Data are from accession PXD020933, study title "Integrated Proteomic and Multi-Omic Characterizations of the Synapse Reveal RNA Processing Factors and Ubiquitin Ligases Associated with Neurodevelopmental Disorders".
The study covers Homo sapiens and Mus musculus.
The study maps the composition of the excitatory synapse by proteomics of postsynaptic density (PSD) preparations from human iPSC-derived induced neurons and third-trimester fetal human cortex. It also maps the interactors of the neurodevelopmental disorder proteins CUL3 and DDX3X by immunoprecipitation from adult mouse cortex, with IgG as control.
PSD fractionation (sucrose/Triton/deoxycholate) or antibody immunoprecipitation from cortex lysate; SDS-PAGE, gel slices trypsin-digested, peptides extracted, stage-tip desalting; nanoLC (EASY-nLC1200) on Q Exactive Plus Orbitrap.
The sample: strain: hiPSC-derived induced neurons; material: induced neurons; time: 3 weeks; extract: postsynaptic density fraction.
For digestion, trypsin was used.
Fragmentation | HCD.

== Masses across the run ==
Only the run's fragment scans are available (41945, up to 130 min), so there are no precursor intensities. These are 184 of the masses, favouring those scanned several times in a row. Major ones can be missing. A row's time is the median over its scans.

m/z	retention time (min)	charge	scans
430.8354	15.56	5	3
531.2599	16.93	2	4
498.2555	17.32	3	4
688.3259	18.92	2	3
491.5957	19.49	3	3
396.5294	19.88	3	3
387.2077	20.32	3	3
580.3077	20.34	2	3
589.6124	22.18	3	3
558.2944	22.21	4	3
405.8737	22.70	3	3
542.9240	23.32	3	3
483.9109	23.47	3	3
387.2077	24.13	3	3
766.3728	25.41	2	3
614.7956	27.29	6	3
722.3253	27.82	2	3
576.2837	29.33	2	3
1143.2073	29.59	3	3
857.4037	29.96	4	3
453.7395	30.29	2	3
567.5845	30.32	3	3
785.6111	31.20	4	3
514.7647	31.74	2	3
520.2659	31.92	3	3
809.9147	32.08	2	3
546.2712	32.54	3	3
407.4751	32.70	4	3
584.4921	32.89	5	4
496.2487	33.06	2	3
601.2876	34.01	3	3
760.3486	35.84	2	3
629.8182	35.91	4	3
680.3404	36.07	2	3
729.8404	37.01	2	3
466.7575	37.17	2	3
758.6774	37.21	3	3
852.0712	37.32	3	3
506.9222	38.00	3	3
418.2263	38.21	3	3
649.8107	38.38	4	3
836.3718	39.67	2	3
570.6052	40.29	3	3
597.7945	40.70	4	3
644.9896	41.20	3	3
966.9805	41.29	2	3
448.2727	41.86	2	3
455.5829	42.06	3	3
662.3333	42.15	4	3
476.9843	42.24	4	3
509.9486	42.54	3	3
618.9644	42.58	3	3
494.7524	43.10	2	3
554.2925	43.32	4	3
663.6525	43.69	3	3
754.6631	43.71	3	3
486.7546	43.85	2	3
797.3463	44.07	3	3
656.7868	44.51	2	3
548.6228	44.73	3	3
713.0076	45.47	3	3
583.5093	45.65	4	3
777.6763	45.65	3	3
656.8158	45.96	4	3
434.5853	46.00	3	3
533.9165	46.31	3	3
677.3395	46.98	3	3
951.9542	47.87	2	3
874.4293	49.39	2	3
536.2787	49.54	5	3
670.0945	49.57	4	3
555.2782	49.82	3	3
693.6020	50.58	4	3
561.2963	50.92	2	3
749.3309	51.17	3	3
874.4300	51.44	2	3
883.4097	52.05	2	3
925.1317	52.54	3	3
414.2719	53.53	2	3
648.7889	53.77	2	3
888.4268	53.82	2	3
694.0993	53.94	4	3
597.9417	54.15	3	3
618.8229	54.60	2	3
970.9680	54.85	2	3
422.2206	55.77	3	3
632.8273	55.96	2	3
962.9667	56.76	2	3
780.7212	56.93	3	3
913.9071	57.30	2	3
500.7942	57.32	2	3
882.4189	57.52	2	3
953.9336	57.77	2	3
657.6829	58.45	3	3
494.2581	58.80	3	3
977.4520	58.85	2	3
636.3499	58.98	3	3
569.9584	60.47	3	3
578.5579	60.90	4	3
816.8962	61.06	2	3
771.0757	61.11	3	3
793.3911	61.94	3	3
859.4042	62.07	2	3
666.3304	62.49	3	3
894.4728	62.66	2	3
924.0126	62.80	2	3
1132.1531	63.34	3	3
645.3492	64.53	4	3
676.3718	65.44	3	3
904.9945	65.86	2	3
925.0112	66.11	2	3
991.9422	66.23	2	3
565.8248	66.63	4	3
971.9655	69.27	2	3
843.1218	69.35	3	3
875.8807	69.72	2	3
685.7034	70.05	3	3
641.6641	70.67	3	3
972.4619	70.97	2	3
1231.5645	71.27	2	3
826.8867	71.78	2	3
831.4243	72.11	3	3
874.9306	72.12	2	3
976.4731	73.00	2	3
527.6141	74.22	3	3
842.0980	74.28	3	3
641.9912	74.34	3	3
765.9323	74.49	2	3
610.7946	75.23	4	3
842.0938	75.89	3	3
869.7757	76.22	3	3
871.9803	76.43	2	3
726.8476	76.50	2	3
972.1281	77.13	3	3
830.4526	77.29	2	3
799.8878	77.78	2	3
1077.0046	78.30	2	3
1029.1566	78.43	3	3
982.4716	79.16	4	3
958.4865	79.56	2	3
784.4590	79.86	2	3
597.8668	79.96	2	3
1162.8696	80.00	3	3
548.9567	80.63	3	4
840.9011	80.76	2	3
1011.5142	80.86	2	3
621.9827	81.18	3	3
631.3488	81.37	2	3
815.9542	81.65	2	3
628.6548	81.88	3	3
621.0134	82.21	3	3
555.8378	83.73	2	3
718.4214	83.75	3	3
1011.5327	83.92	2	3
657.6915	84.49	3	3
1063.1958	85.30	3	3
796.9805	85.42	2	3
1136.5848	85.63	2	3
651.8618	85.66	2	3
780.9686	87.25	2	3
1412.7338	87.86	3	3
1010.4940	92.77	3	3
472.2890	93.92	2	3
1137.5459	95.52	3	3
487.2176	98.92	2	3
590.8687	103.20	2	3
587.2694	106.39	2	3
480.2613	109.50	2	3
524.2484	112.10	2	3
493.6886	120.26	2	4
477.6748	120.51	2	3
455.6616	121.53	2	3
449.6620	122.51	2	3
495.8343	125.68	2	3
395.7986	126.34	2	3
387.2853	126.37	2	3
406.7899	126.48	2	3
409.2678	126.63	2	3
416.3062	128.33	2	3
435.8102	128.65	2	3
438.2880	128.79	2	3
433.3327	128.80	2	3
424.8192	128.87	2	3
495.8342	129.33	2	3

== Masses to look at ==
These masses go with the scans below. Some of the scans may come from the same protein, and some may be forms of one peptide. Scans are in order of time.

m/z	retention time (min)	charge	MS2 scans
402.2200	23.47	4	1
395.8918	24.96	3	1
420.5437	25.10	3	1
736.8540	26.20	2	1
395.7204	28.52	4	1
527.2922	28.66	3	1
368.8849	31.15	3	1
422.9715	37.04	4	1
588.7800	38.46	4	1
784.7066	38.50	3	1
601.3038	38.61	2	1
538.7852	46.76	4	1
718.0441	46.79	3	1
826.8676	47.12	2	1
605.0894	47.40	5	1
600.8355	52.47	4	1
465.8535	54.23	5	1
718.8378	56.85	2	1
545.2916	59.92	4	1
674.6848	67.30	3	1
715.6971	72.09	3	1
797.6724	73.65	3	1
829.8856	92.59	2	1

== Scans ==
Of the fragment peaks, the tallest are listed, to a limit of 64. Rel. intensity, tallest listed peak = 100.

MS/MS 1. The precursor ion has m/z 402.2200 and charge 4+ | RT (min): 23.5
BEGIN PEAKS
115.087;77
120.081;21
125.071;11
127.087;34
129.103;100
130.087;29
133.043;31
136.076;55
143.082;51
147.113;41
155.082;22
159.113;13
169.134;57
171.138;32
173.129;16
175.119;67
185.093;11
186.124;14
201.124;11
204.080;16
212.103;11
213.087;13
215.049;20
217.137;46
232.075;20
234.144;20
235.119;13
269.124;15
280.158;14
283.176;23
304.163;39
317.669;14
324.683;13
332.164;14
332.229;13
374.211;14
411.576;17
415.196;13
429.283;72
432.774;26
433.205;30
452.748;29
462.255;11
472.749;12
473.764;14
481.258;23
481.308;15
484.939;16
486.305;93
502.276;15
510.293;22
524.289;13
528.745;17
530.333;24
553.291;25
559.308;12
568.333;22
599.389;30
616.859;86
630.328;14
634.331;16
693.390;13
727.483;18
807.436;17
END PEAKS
Sequence: AAAC(+57.02)PSSPHKIPLTR (99%)
Annotated peaks: y4 at 486.305, y11²⁺ at 616.859, a2 at 115.087, y1 at 175.119, b2 at 143.082, immonium C(cam) at 133.043, y5 at 599.389, y7²⁺ at 432.774, y10²⁺ at 568.333, y6 at 727.483, y11³⁺ at 411.576, int PSSPHK at 634.331, a3 at 186.124, b2-H2O at 125.071

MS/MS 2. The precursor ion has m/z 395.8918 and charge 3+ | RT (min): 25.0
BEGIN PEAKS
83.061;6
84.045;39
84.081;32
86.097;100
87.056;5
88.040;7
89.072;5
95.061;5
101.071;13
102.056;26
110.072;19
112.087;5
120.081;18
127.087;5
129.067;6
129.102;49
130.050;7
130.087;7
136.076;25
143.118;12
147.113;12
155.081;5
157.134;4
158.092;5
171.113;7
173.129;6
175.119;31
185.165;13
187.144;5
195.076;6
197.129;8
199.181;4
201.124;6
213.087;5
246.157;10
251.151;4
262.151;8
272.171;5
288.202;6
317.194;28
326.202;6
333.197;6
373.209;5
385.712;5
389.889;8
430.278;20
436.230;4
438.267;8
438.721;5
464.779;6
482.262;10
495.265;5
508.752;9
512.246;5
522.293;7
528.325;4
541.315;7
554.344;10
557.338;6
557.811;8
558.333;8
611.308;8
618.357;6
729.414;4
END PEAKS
Sequence: QEKLEQLAAR (99%)
Annotated peaks: immonium L/I at 86.097, immonium E-H2O at 84.045, immonium K-NH3 at 84.081, y1 at 175.119, y3 at 317.194, immonium E at 102.056, y4 at 430.278, a1 at 101.071, y2 at 246.157, b4-NH3 at 482.262, b5-NH3 at 611.308, precursor-H2O³⁺ at 389.889, y5 at 558.333, y5-NH3 at 541.315, y8²⁺ at 464.779, y1-NH3 at 158.092, immonium R-NH3 at 112.087

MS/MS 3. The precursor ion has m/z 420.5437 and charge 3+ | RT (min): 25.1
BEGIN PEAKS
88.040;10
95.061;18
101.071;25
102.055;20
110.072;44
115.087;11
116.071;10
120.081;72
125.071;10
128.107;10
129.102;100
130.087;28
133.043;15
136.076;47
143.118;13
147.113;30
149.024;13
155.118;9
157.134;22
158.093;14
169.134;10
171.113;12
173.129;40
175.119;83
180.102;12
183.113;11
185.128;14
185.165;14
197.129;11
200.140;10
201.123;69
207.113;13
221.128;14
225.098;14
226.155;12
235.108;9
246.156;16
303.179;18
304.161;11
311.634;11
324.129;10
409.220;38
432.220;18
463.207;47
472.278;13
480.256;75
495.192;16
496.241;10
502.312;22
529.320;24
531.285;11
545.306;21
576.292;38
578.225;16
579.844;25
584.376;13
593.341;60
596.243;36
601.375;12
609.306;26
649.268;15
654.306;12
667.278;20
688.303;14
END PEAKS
Sequence: DAHGNTALAYAR (99%)
Annotated peaks: y1 at 175.119, y4 at 480.256, y5 at 593.341, immonium Y at 136.076, immonium H at 110.072, y3 at 409.220, b6 at 596.243, b7 at 667.278, b6-H2O at 578.225, b5 at 495.192, y2 at 246.156, b7-H2O at 649.268, y1-NH3 at 158.093, a1 at 88.040, b3 at 324.129

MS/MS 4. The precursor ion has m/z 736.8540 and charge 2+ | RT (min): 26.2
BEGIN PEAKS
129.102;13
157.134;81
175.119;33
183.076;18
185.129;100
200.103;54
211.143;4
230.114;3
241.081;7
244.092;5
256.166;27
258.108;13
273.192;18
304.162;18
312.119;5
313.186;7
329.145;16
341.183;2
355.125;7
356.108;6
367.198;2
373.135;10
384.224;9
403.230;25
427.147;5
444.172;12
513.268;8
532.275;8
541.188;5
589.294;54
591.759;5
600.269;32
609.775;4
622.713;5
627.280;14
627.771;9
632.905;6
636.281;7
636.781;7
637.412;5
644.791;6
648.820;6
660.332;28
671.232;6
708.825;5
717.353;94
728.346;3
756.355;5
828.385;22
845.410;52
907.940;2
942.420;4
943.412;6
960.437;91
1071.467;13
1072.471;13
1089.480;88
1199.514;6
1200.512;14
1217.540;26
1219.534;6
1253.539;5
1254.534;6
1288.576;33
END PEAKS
Sequence: ALAQEDQGAGEVER (99%)
Annotated peaks: b2 at 185.129, y7 at 717.353, y9 at 960.437, y10 at 1089.480, a2 at 157.134, y5 at 589.294, int AQ at 200.103, y8 at 845.410, y1 at 175.119, y12 at 1288.576, y11-H2O²⁺ at 600.269, y6 at 660.332, b3 at 256.166, y11 at 1217.540, y3 at 403.230, y8-NH3 at 828.385, y2 at 304.162, int AQE at 329.145, y11-NH3 at 1200.512, y10-H2O iso1 at 1072.471, int QE at 258.108, y10-H2O at 1071.467, int AQED at 444.172, int QED at 373.135, b4 at 384.224, y4 at 532.275, b5 at 513.268, y12-NH3²⁺ iso1 at 636.781, int LAQ at 313.186, y12-NH3²⁺ at 636.281, int QED-H2O at 355.125, y12²⁺ at 644.791, y9-NH3 at 943.412, int DQ at 244.092, b7 at 756.355, y9-H2O at 942.420, precursor-NH3²⁺ at 728.346, int QE-CO at 230.114, b4-NH3 at 367.198

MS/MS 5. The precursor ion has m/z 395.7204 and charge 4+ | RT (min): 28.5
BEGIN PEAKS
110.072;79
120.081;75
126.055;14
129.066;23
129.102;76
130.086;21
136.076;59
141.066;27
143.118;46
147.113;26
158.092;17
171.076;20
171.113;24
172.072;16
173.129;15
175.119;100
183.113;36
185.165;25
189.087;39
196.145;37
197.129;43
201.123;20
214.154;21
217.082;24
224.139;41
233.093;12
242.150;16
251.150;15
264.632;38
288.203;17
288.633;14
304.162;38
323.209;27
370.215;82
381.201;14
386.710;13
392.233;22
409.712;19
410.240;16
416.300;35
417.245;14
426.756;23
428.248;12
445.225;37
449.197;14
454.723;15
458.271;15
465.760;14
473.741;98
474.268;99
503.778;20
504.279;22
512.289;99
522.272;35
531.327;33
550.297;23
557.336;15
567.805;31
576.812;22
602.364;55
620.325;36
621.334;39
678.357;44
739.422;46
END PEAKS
Sequence: QLVSEGNIHADKIR (99%)
Annotated peaks: y1 at 175.119, y9²⁺ at 512.289, y6²⁺ at 370.215, immonium H at 110.072, y5 at 602.364, y6 at 739.422, b2-H2O at 224.139, y11²⁺ at 620.325, y3 at 416.300, y4 at 531.327, y10-H2O²⁺ at 567.805, b3-H2O at 323.209, y7²⁺ at 426.756, y9-NH3²⁺ iso1 at 504.279, y10²⁺ at 576.812, a2 at 214.154, y9-NH3²⁺ at 503.778, y2 at 288.203, y1-NH3 at 158.092, b2 at 242.150, b4-H2O at 410.240, b4 at 428.248

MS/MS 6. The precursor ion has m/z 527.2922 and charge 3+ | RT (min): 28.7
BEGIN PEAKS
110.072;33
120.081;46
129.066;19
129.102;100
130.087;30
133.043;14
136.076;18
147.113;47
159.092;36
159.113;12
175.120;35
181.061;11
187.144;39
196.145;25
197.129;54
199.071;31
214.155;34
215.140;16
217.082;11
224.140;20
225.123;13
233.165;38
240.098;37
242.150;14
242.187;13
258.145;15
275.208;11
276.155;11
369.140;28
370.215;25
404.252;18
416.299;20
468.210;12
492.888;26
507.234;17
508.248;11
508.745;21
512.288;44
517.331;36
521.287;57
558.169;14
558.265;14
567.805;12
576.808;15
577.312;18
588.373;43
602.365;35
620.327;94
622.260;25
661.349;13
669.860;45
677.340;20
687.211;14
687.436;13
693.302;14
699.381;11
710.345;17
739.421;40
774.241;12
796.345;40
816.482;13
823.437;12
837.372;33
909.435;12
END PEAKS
The same neutral mass as scan 5, in a different charge state and at about the same time. The peaks in common include scan 5's y1, y3, y5, y6, y6²⁺, y9²⁺, y10²⁺ and y11²⁺.
Sequence: QLVSEGNIHADKIR (99%)
Annotated peaks: y11²⁺ at 620.327, precursor-H2O³⁺ at 521.287, y12²⁺ at 669.860, y9²⁺ at 512.288, y6 at 739.421, y5 at 602.365, y1 at 175.120, a2 at 214.155, immonium H at 110.072, y6²⁺ at 370.215, b2-H2O at 224.140, y3 at 416.299, y10²⁺ iso1 at 577.312, b7-H2O at 710.345, y10²⁺ at 576.808, b2 at 242.150, b2-NH3 at 225.123, y12-NH3²⁺ at 661.349, b8-H2O at 823.437, y10-H2O²⁺ at 567.805

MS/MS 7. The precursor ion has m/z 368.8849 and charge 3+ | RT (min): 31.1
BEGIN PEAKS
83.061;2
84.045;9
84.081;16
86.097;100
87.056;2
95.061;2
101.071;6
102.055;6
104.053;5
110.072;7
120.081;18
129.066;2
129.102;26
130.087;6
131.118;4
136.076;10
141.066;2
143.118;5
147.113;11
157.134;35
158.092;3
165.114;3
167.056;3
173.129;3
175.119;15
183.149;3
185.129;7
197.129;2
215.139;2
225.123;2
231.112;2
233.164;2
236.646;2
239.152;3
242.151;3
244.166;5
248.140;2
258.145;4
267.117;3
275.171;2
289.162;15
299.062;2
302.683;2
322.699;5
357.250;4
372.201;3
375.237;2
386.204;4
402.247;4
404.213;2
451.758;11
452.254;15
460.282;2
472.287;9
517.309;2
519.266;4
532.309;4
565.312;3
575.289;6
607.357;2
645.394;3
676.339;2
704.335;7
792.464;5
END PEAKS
Sequence: ALQFLKEQK (99%)
Annotated peaks: immonium L/I at 86.097, a2 at 157.134, y1-H2O at 129.102, immonium F at 120.081, immonium K-NH3 at 84.081, y7-NH3²⁺ at 452.254, y7-H2O²⁺ at 451.758, y1 at 147.113, immonium E-H2O at 84.045, b2 at 185.129, immonium E at 102.055, immonium Q at 101.071, y1-NH3 at 130.087, y6 at 792.464, y2-NH3 at 258.145, y3-H2O at 386.204, y4 at 532.309, int LQ at 242.151, y5 at 645.394, y2 at 275.171, y8²⁺ at 517.309, y3 at 404.213

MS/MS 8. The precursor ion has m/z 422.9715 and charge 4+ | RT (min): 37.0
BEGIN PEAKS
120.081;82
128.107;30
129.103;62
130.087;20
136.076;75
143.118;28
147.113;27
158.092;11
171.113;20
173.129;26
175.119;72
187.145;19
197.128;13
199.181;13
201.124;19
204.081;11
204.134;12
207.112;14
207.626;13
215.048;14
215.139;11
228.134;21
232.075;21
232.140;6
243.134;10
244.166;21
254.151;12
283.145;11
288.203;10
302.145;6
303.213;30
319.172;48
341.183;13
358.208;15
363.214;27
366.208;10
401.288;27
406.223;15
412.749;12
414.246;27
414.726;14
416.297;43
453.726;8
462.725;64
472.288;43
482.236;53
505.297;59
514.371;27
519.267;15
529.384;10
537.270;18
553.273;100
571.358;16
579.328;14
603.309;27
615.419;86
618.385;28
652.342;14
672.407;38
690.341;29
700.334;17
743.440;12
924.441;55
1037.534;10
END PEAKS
Sequence: KHEAIETDIVAYSGR (99%)
Annotated peaks: y5 at 553.273, immonium Y at 136.076, y1 at 175.119, b8²⁺ at 462.725, b8 at 924.441, y4 at 482.236, y3 at 319.172, y11-H2O²⁺ at 603.309, b9²⁺ at 519.267, b5 at 579.328, y6 at 652.342, y1-NH3 at 158.092, b9 at 1037.534, y2 at 232.140, y3-NH3 at 302.145

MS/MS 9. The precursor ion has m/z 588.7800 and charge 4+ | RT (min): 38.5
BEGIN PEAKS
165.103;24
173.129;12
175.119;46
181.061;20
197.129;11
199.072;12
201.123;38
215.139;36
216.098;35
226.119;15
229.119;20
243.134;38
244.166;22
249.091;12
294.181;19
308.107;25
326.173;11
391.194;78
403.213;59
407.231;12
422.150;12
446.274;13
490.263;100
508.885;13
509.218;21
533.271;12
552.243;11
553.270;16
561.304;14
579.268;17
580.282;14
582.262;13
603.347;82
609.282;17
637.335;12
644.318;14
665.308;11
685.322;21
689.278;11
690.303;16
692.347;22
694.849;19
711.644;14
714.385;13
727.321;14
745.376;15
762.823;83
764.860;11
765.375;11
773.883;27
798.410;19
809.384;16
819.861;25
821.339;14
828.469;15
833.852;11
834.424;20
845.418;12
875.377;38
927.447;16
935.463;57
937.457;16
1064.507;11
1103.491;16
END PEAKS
Sequence: FC(+57.02)NPGKEYRPC(+57.02)DPQLVSER (90%)
Annotated peaks: y4 at 490.263, b12²⁺ at 762.823, y5 at 603.347, y3 at 391.194, y1 at 175.119, b14²⁺ at 875.377, b2 at 308.107, b12³⁺ iso1 at 509.218, y16³⁺ at 644.318, y6-NH3 at 714.385, b12³⁺ at 508.885, b3 at 422.150

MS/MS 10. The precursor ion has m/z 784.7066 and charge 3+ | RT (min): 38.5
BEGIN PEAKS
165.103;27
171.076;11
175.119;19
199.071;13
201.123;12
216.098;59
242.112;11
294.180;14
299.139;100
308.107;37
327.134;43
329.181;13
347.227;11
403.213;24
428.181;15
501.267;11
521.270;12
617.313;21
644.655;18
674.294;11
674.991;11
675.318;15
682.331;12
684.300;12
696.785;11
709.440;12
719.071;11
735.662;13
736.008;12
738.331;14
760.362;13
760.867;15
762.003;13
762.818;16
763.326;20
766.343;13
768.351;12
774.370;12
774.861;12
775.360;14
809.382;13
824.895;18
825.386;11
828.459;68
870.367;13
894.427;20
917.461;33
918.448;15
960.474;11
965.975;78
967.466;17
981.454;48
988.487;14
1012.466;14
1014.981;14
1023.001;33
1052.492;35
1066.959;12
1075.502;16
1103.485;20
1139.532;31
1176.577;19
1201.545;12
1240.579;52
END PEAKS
Same neutral mass as scan 9, at another charge and at about the same time. The peaks in common include scan 9's b2, b12²⁺ and y1.
Sequence: FC(+57.02)NPGKEYRPC(+57.02)DPQLVSER (90%)
Annotated peaks: y16²⁺ at 965.975, y7 at 828.459, b16²⁺ at 981.454, b2 at 308.107, y15²⁺ at 917.461, y17²⁺ at 1023.001, b12²⁺ iso1 at 763.326, y1 at 175.119, y13²⁺ at 824.895, b12²⁺ at 762.818, y12²⁺ iso1 at 760.867, y12²⁺ at 760.362, y17³⁺ at 682.331, b11-NH3²⁺ at 696.785
Apparently also in the isolation window: YYTSASGDEM(+15.99)VSLK/2 at m/z 783.85, with b2 at 327.134, y3 at 347.227, b3 at 428.181, y8 at 894.427, y10 at 1052.492, y11 at 1139.532, y12 at 1240.579

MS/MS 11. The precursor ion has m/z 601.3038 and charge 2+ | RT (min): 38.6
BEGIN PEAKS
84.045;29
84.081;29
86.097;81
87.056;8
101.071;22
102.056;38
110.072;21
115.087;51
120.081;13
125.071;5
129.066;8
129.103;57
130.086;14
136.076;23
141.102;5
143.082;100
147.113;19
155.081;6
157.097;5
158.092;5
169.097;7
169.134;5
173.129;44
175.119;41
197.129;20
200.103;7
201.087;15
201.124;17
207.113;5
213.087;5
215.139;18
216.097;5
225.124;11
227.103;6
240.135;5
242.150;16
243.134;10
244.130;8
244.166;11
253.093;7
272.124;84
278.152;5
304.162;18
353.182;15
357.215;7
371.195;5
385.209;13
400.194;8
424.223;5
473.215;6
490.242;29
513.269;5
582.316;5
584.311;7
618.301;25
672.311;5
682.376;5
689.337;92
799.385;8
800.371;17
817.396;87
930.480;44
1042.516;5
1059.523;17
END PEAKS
Sequence: AAELQAQWER (99%)
Annotated peaks: b2 at 143.082, y5 at 689.337, y6 at 817.396, b3 at 272.124, immonium L/I at 86.097, a2 at 115.087, y7 at 930.480, y1 at 175.119, immonium E at 102.056, y3 at 490.242, immonium E-H2O at 84.045, y4 at 618.301, immonium Q at 101.071, int EL-CO at 215.139, y2 at 304.162, y6-NH3 at 800.371, y8 at 1059.523, int LQ at 242.150, int AE at 201.087, int ELQ-H2O at 353.182, b4 at 385.209, int EL-H2O at 225.124, int EL at 243.134, y6-H2O²⁺ at 400.194, a3 at 244.130, y6-H2O at 799.385, int QA at 200.103, a4 at 357.215, y3-NH3 at 473.215, b5 at 513.269, y5-NH3 at 672.311, b2-H2O at 125.071, y1-NH3 at 158.092, int ELQ at 371.195

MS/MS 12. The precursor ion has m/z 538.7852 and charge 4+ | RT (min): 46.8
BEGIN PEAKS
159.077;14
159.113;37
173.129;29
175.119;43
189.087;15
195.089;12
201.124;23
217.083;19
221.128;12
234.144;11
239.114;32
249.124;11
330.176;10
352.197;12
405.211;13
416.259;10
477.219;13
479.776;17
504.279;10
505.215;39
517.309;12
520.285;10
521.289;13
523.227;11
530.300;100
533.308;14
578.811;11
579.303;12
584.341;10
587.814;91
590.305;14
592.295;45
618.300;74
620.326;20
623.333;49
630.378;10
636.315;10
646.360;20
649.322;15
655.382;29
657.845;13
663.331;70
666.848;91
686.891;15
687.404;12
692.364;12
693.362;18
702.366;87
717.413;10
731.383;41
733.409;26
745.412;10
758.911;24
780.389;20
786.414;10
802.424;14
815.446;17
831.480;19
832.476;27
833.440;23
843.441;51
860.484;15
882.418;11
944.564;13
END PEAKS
Sequence: EQQHLLASADTGRDLTGALR (99%)
Annotated peaks: y10²⁺ at 530.300, y13²⁺ at 666.848, y11²⁺ at 587.814, y14²⁺ at 702.366, b5-H2O at 618.300, y12²⁺ at 623.333, y1 at 175.119, b6-H2O at 731.383, b4-H2O at 505.215, y15²⁺ at 758.911, int DT at 217.083, y14-H2O²⁺ at 693.362, y16²⁺ at 815.446, y9²⁺ at 479.776, int DT-CO at 189.087, b7-H2O at 802.424, int AS at 159.077, y13-H2O²⁺ at 657.845, y10-H2O²⁺ at 521.289, y5 at 517.309, y11-NH3²⁺ at 579.303, b4 at 523.227, y11-H2O²⁺ at 578.811, y4 at 416.259, b5 at 636.315

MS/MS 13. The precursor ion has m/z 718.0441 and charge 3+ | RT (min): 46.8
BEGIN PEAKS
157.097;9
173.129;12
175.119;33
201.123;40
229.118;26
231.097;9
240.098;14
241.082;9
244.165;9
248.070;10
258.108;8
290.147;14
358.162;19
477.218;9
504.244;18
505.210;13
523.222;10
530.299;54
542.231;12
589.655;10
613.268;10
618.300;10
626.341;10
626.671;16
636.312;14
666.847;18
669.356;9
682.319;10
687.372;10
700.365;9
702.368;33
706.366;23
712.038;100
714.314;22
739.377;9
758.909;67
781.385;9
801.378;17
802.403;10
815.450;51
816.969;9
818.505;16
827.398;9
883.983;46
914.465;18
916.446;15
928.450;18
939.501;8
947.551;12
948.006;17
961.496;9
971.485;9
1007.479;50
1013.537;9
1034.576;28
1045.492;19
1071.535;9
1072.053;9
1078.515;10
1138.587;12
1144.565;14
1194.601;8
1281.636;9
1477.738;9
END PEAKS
Same neutral mass as scan 12, at another charge and at about the same time. The peaks in common include scan 12's b4, b5, y1, y10²⁺, y13²⁺, y14²⁺, y15²⁺ and y16²⁺.
Sequence: EQQHLLASADTGRDLTGALR (90%)
Annotated peaks: precursor-H2O³⁺ at 712.038, y15²⁺ at 758.909, y10²⁺ at 530.299, y16²⁺ at 815.450, y17²⁺ at 883.983, int DL-CO at 201.123, y1 at 175.119, y14²⁺ at 702.368, int DL at 229.118, y13²⁺ at 666.847, y18²⁺ at 948.006, b2-H2O at 240.098, b5 at 636.312, b4-H2O at 505.210, b4 at 523.222, b5-H2O at 618.300, y17³⁺ at 589.655, b2-NH3 at 241.082, b2 at 258.108, y18-NH3²⁺ at 939.501

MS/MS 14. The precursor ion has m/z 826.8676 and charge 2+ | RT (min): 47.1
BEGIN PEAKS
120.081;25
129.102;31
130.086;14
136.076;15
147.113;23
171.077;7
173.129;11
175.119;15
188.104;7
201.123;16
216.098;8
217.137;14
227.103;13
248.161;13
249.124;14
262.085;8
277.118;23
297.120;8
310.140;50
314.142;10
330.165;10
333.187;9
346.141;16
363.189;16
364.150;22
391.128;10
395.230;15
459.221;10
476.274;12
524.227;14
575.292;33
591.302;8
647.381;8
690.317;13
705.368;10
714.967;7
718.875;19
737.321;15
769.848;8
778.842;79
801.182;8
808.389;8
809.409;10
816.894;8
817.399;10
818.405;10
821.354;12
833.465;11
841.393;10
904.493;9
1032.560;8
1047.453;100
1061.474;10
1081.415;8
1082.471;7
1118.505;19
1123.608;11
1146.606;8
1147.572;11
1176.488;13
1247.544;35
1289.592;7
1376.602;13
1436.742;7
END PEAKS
Sequence: ANQQETEM(+15.99)FYFTK (90%)
Annotated peaks: y1-H2O at 129.102, immonium F at 120.081, y1 at 147.113, immonium Y at 136.076, y3 at 395.230, y1-NH3 at 130.086, y2 at 248.161, y5 at 705.368, b3 at 314.142, b3-NH3 at 297.120, y8 at 1082.471

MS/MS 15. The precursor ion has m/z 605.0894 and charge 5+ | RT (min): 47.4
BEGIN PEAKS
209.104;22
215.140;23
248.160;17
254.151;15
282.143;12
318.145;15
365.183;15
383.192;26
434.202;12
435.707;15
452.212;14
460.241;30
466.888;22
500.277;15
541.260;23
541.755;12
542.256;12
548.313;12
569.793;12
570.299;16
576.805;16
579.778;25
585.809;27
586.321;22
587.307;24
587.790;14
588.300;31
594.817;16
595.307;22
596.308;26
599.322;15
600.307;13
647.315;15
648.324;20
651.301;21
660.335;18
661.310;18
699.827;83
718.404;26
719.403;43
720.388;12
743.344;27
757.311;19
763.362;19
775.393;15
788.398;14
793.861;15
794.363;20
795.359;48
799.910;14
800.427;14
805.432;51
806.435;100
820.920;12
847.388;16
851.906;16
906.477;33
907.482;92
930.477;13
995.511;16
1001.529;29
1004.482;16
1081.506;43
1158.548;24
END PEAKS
Sequence: C(+57.02)GDTIKIESPGYLTSPGYPHSYHPSEK at M+1 (90%)
Annotated peaks: y12²⁺ at 699.827, y9 at 1081.506, y4 at 460.241, y13²⁺ at 743.344, b11²⁺ at 579.778, b11 at 1158.548, y9²⁺ at 541.260, y12³⁺ at 466.888, y11²⁺ at 651.301, y14²⁺ iso1 at 794.363, b12²⁺ at 661.310, b16-NH3²⁺ at 851.906, b9 at 1004.482, int PGY at 318.145, y14²⁺ at 793.861, b7 at 788.398, b10-H2O²⁺ at 542.256

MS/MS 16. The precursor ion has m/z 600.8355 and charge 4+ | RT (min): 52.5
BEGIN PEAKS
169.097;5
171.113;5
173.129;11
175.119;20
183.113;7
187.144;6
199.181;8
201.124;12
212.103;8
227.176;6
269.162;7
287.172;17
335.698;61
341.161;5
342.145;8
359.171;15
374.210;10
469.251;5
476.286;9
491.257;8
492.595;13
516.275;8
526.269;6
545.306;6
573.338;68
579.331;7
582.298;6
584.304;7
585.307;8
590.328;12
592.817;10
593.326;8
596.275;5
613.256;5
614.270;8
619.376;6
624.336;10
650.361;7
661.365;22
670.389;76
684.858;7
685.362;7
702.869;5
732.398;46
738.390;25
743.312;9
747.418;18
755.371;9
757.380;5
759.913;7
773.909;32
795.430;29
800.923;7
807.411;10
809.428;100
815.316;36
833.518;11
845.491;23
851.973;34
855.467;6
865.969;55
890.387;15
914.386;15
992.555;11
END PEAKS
Sequence: SHRPTLDALREQAAALPPTLSR (90%)
Annotated peaks: b15²⁺ at 809.428, y6 at 670.389, y5 at 573.338, y6²⁺ at 335.698, b16²⁺ at 865.969, b14²⁺ at 773.909, b13²⁺ at 738.390, y1 at 175.119, y5²⁺ at 287.172, b13³⁺ at 492.595, int LS at 201.124, int LS-CO at 173.129, b7 at 807.411, y4 at 476.286, b14³⁺ at 516.275, int LS-H2O at 183.113, b12²⁺ at 702.869

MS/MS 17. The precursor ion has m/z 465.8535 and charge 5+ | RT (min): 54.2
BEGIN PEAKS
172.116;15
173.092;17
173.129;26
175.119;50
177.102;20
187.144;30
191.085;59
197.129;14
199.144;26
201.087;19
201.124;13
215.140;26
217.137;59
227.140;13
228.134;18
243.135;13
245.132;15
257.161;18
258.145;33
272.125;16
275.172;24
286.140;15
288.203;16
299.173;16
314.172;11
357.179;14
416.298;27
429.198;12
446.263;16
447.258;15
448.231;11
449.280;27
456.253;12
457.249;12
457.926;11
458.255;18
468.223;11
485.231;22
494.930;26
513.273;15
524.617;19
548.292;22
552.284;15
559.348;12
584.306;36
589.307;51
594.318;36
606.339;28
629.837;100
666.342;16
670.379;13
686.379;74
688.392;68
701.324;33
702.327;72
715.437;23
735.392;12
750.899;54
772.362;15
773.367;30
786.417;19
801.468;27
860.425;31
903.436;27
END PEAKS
Sequence: VQAVDAVAAELAAERYHDIKR (99%)
Annotated peaks: y10²⁺ at 629.837, y11²⁺ at 686.379, y12²⁺ at 750.899, y1 at 175.119, b6 at 584.306, y9²⁺ at 594.318, y3 at 416.298, y14³⁺ at 548.292, y13²⁺ at 786.417, y13³⁺ at 524.617, y4-H2O²⁺ at 257.161, b2 at 228.134, b3 at 299.173, int AAE at 272.125, b7-NH3 at 666.342, int AVD at 286.140, b5 at 513.273, int AVDA at 357.179, int AEL at 314.172, y11³⁺ at 457.926

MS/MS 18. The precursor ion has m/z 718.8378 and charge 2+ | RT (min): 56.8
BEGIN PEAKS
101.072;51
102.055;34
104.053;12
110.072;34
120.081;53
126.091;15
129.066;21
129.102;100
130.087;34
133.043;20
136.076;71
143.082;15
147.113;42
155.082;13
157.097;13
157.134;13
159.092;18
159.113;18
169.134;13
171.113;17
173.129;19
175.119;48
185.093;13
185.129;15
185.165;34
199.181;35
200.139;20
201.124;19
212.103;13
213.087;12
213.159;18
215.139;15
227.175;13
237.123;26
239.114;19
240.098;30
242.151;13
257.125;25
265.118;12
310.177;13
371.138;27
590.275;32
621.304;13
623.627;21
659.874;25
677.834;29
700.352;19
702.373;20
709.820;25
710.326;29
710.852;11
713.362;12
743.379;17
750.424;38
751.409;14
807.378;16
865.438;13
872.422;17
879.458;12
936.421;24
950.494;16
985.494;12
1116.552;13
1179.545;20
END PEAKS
Sequence: QQMLEWEM(+15.99)AVR (99%)
Annotated peaks: a1 at 101.072, y1 at 175.119, immonium E at 102.055, b2-NH3 at 240.098, precursor-NH3²⁺ at 710.326, b3-NH3 at 371.138, b2 at 257.125, y7 at 936.421, b2-H2O at 239.114, immonium W at 159.092, y7-CH4SO at 872.422, y6 at 807.378, y5 at 621.304, y9-CH4SO at 1116.552, immonium M at 104.053

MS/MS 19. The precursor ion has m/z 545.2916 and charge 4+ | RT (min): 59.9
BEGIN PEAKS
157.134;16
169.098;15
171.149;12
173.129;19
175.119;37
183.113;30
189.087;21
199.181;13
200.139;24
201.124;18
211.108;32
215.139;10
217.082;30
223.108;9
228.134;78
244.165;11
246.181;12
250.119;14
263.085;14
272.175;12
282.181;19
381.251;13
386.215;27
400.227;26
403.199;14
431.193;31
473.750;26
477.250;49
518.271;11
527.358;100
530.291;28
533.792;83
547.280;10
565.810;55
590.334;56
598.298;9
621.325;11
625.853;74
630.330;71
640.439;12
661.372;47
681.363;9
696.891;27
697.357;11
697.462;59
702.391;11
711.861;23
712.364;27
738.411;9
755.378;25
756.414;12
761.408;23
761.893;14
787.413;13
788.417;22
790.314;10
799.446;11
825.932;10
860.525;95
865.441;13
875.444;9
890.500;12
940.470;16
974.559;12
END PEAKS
Sequence: VAKLEQSYEALC(+57.02)ELAAARR (90%)
Annotated peaks: y11²⁺ at 630.330, y10²⁺ at 565.810, y1 at 175.119, y9²⁺ at 530.291, y12²⁺ iso1 at 712.364, y8²⁺ at 473.750, y13²⁺ at 755.378, y12²⁺ at 711.861, b3-NH3 at 282.181, y16²⁺ at 940.470, y11-H2O²⁺ at 621.325, b7-H2O at 738.411
Apparently also in the isolation window: LNYGIPAIVK/2 at m/z 544.33, with b2 at 228.134, y2 at 246.181, y5 at 527.358, y6 at 640.439, y7 at 697.462, y8 at 860.525

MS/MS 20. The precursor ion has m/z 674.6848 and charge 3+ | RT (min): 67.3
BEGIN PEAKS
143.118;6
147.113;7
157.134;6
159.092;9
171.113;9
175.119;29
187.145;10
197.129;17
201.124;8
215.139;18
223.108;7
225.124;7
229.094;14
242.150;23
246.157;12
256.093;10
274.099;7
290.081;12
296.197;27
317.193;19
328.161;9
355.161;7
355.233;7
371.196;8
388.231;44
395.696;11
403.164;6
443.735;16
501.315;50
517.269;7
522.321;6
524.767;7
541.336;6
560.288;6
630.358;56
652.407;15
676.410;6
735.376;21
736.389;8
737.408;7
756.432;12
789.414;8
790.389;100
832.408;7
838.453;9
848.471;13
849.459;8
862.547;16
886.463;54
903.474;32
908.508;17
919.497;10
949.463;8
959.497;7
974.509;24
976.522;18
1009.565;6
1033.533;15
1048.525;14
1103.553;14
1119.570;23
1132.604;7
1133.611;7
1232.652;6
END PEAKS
Sequence: VAKLEQSYEALC(+57.02)ELAAAR (99%)
Annotated peaks: y7 at 790.389, y6 at 630.358, y5 at 501.315, y4 at 388.231, y8 at 903.474, y1 at 175.119, y9 at 974.509, b10 at 1119.570, y3 at 317.193, y10 at 1103.553, b9 at 1048.525, y2 at 246.157, b7 at 756.432, int C(+57.02)E at 290.081, y7²⁺ at 395.696, b8 at 919.497, b2 at 171.113, int LEQ at 371.196, b9²⁺ at 524.767, int LC(+57.02)E at 403.164, a2 at 143.118, b11 at 1232.652, b10²⁺ at 560.288, b5 at 541.336

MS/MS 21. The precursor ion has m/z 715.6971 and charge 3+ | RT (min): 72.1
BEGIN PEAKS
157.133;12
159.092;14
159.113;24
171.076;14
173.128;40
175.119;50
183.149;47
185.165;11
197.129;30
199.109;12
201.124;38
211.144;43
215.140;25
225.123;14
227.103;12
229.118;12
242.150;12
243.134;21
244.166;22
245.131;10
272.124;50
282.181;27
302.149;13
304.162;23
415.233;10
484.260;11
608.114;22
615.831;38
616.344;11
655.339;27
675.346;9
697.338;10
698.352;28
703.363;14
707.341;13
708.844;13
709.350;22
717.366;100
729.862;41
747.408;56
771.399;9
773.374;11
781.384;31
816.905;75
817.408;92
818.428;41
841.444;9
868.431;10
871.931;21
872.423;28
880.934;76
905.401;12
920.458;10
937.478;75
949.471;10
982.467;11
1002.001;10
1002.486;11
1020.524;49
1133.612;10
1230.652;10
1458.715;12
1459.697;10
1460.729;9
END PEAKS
Against scan 11, the neutral mass is about 943.48 Da heavier. The peaks in common include scan 11's b3, y1 and y2.
Sequence: AAELQAQW(+31.99)ERLEALAEER (85%)
Annotated peaks: y7 at 817.408, y14²⁺ at 880.934, y13²⁺ at 816.905, y15²⁺ at 937.478, b3 at 272.124, y1 at 175.119, y12²⁺ at 781.384, y14-NH3²⁺ at 872.423, int EL-CO at 215.140, y2 at 304.162, int EL at 243.134, y14-H2O²⁺ at 871.931, immonium W at 159.092, int EL-H2O at 225.123, y11-NH3²⁺ at 708.844, int LQ at 242.150, y16²⁺ at 1002.001

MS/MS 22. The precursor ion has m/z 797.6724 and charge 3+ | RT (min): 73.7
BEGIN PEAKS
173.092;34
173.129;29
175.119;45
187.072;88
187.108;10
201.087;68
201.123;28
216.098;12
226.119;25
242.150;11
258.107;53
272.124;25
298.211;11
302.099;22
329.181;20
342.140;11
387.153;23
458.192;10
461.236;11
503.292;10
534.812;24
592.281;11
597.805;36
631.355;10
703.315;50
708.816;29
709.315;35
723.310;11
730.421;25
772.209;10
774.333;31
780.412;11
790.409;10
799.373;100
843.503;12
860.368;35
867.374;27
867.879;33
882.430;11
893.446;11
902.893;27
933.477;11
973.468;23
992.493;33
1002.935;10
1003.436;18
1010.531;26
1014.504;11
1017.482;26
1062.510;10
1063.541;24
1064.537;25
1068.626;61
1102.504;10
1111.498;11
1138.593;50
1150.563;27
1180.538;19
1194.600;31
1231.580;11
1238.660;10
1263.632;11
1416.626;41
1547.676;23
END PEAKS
Sequence: DAAEAEAWMGEQELHMMGQEK (99%)
Annotated peaks: b2 at 187.072, b3 at 258.107, y12 at 1416.626, y7 at 860.368, y12²⁺ iso1 at 709.315, y14²⁺ iso1 at 867.879, y13²⁺ at 774.333, y12²⁺ at 708.816, y14²⁺ at 867.374, y15²⁺ at 902.893, int AAE at 272.124, y8 at 973.468, b4 at 387.153, y13 at 1547.676, y17²⁺ iso1 at 1003.436, y4 at 461.236, y5 at 592.281, y6 at 723.310, y17²⁺ at 1002.935, y9 at 1102.504, b5 at 458.192

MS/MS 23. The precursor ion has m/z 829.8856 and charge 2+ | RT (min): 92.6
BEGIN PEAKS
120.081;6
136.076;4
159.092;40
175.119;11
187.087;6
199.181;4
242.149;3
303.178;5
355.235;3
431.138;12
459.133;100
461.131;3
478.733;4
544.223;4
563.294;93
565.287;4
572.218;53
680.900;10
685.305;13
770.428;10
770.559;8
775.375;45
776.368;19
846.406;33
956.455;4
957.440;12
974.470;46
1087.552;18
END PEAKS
Sequence: C(+39.99)EWLIQAPDPYQR (70%)
Annotated peaks: b3 at 459.133, y4 at 563.294, b4 at 572.218, y8 at 974.470, y6 at 775.375, immonium W at 159.092, y7 at 846.406, y9 at 1087.552, b5 at 685.305, a3 at 431.138, y8-NH3 at 957.440, y1 at 175.119, y2 at 303.178, a4 at 544.223, y8-H2O at 956.455, y8-H2O²⁺ at 478.733, immonium Y at 136.076, int LIQ at 355.235, int IQ at 242.149

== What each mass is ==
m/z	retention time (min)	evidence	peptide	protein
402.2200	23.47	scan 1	AAAC(+57.02)PSSPHKIPLTR	SRGAP3
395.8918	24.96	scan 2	QEKLEQLAAR	SPTBN2
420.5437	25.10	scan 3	DAHGNTALAYAR	AGAP1
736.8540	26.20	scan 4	ALAQEDQGAGEVER	SPTBN2
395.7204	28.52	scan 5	QLVSEGNIHADKIR	SPTBN2
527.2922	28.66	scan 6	QLVSEGNIHADKIR	SPTBN2
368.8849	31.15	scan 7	ALQFLKEQK	SPTBN2
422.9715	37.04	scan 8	KHEAIETDIVAYSGR	SPTBN2
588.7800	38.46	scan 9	FC(+57.02)NPGKEYRPC(+57.02)DPQLVSER	SPTBN2
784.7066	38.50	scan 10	FC(+57.02)NPGKEYRPC(+57.02)DPQLVSER	SPTBN2
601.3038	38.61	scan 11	AAELQAQWER	SPTBN2
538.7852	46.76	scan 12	EQQHLLASADTGRDLTGALR	SPTBN2
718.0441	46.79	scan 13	EQQHLLASADTGRDLTGALR	SPTBN2
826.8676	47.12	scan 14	ANQQETEM(+15.99)FYFTK	SRGAP3
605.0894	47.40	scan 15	C(+57.02)GDTIKIESPGYLTSPGYPHSYHPSEK at M+1	NRP1
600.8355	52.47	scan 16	SHRPTLDALREQAAALPPTLSR	SPTBN2
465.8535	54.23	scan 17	VQAVDAVAAELAAERYHDIKR	SPTBN2
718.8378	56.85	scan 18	QQMLEWEM(+15.99)AVR	SPTBN2
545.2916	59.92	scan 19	VAKLEQSYEALC(+57.02)ELAAARR	SPTBN2
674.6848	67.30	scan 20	VAKLEQSYEALC(+57.02)ELAAAR	SPTBN2
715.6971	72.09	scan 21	AAELQAQW(+31.99)ERLEALAEER	SPTBN2
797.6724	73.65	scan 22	DAAEAEAWMGEQELHMMGQEK	SPTBN2
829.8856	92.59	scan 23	C(+39.99)EWLIQAPDPYQR (uncertain)	NRP1, if the peptide is right

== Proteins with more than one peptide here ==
- Scans 1 and 14: 2 peptides of SLIT-ROBO Rho GTPase-activating protein 3 (SRGAP3, O43295). These scans cover residues 430-442 and 889-903 of its 1099 residues.
- Scans 2, 4, 5, 6, 7, 8, 9, 10, 11, 12, 13, 16, 17, 18, 19, 20, 21 and 22: 15 peptides of Spectrin beta chain, non-erythrocytic 2 (SPTBN2, O15020). These scans cover residues 122-130, 420-429, 466-501, 597-634, 659-678, 722-739, 798-819, 1237-1250, 1425-1435, 1448-1461 and 1596-1616 of its 2390 residues.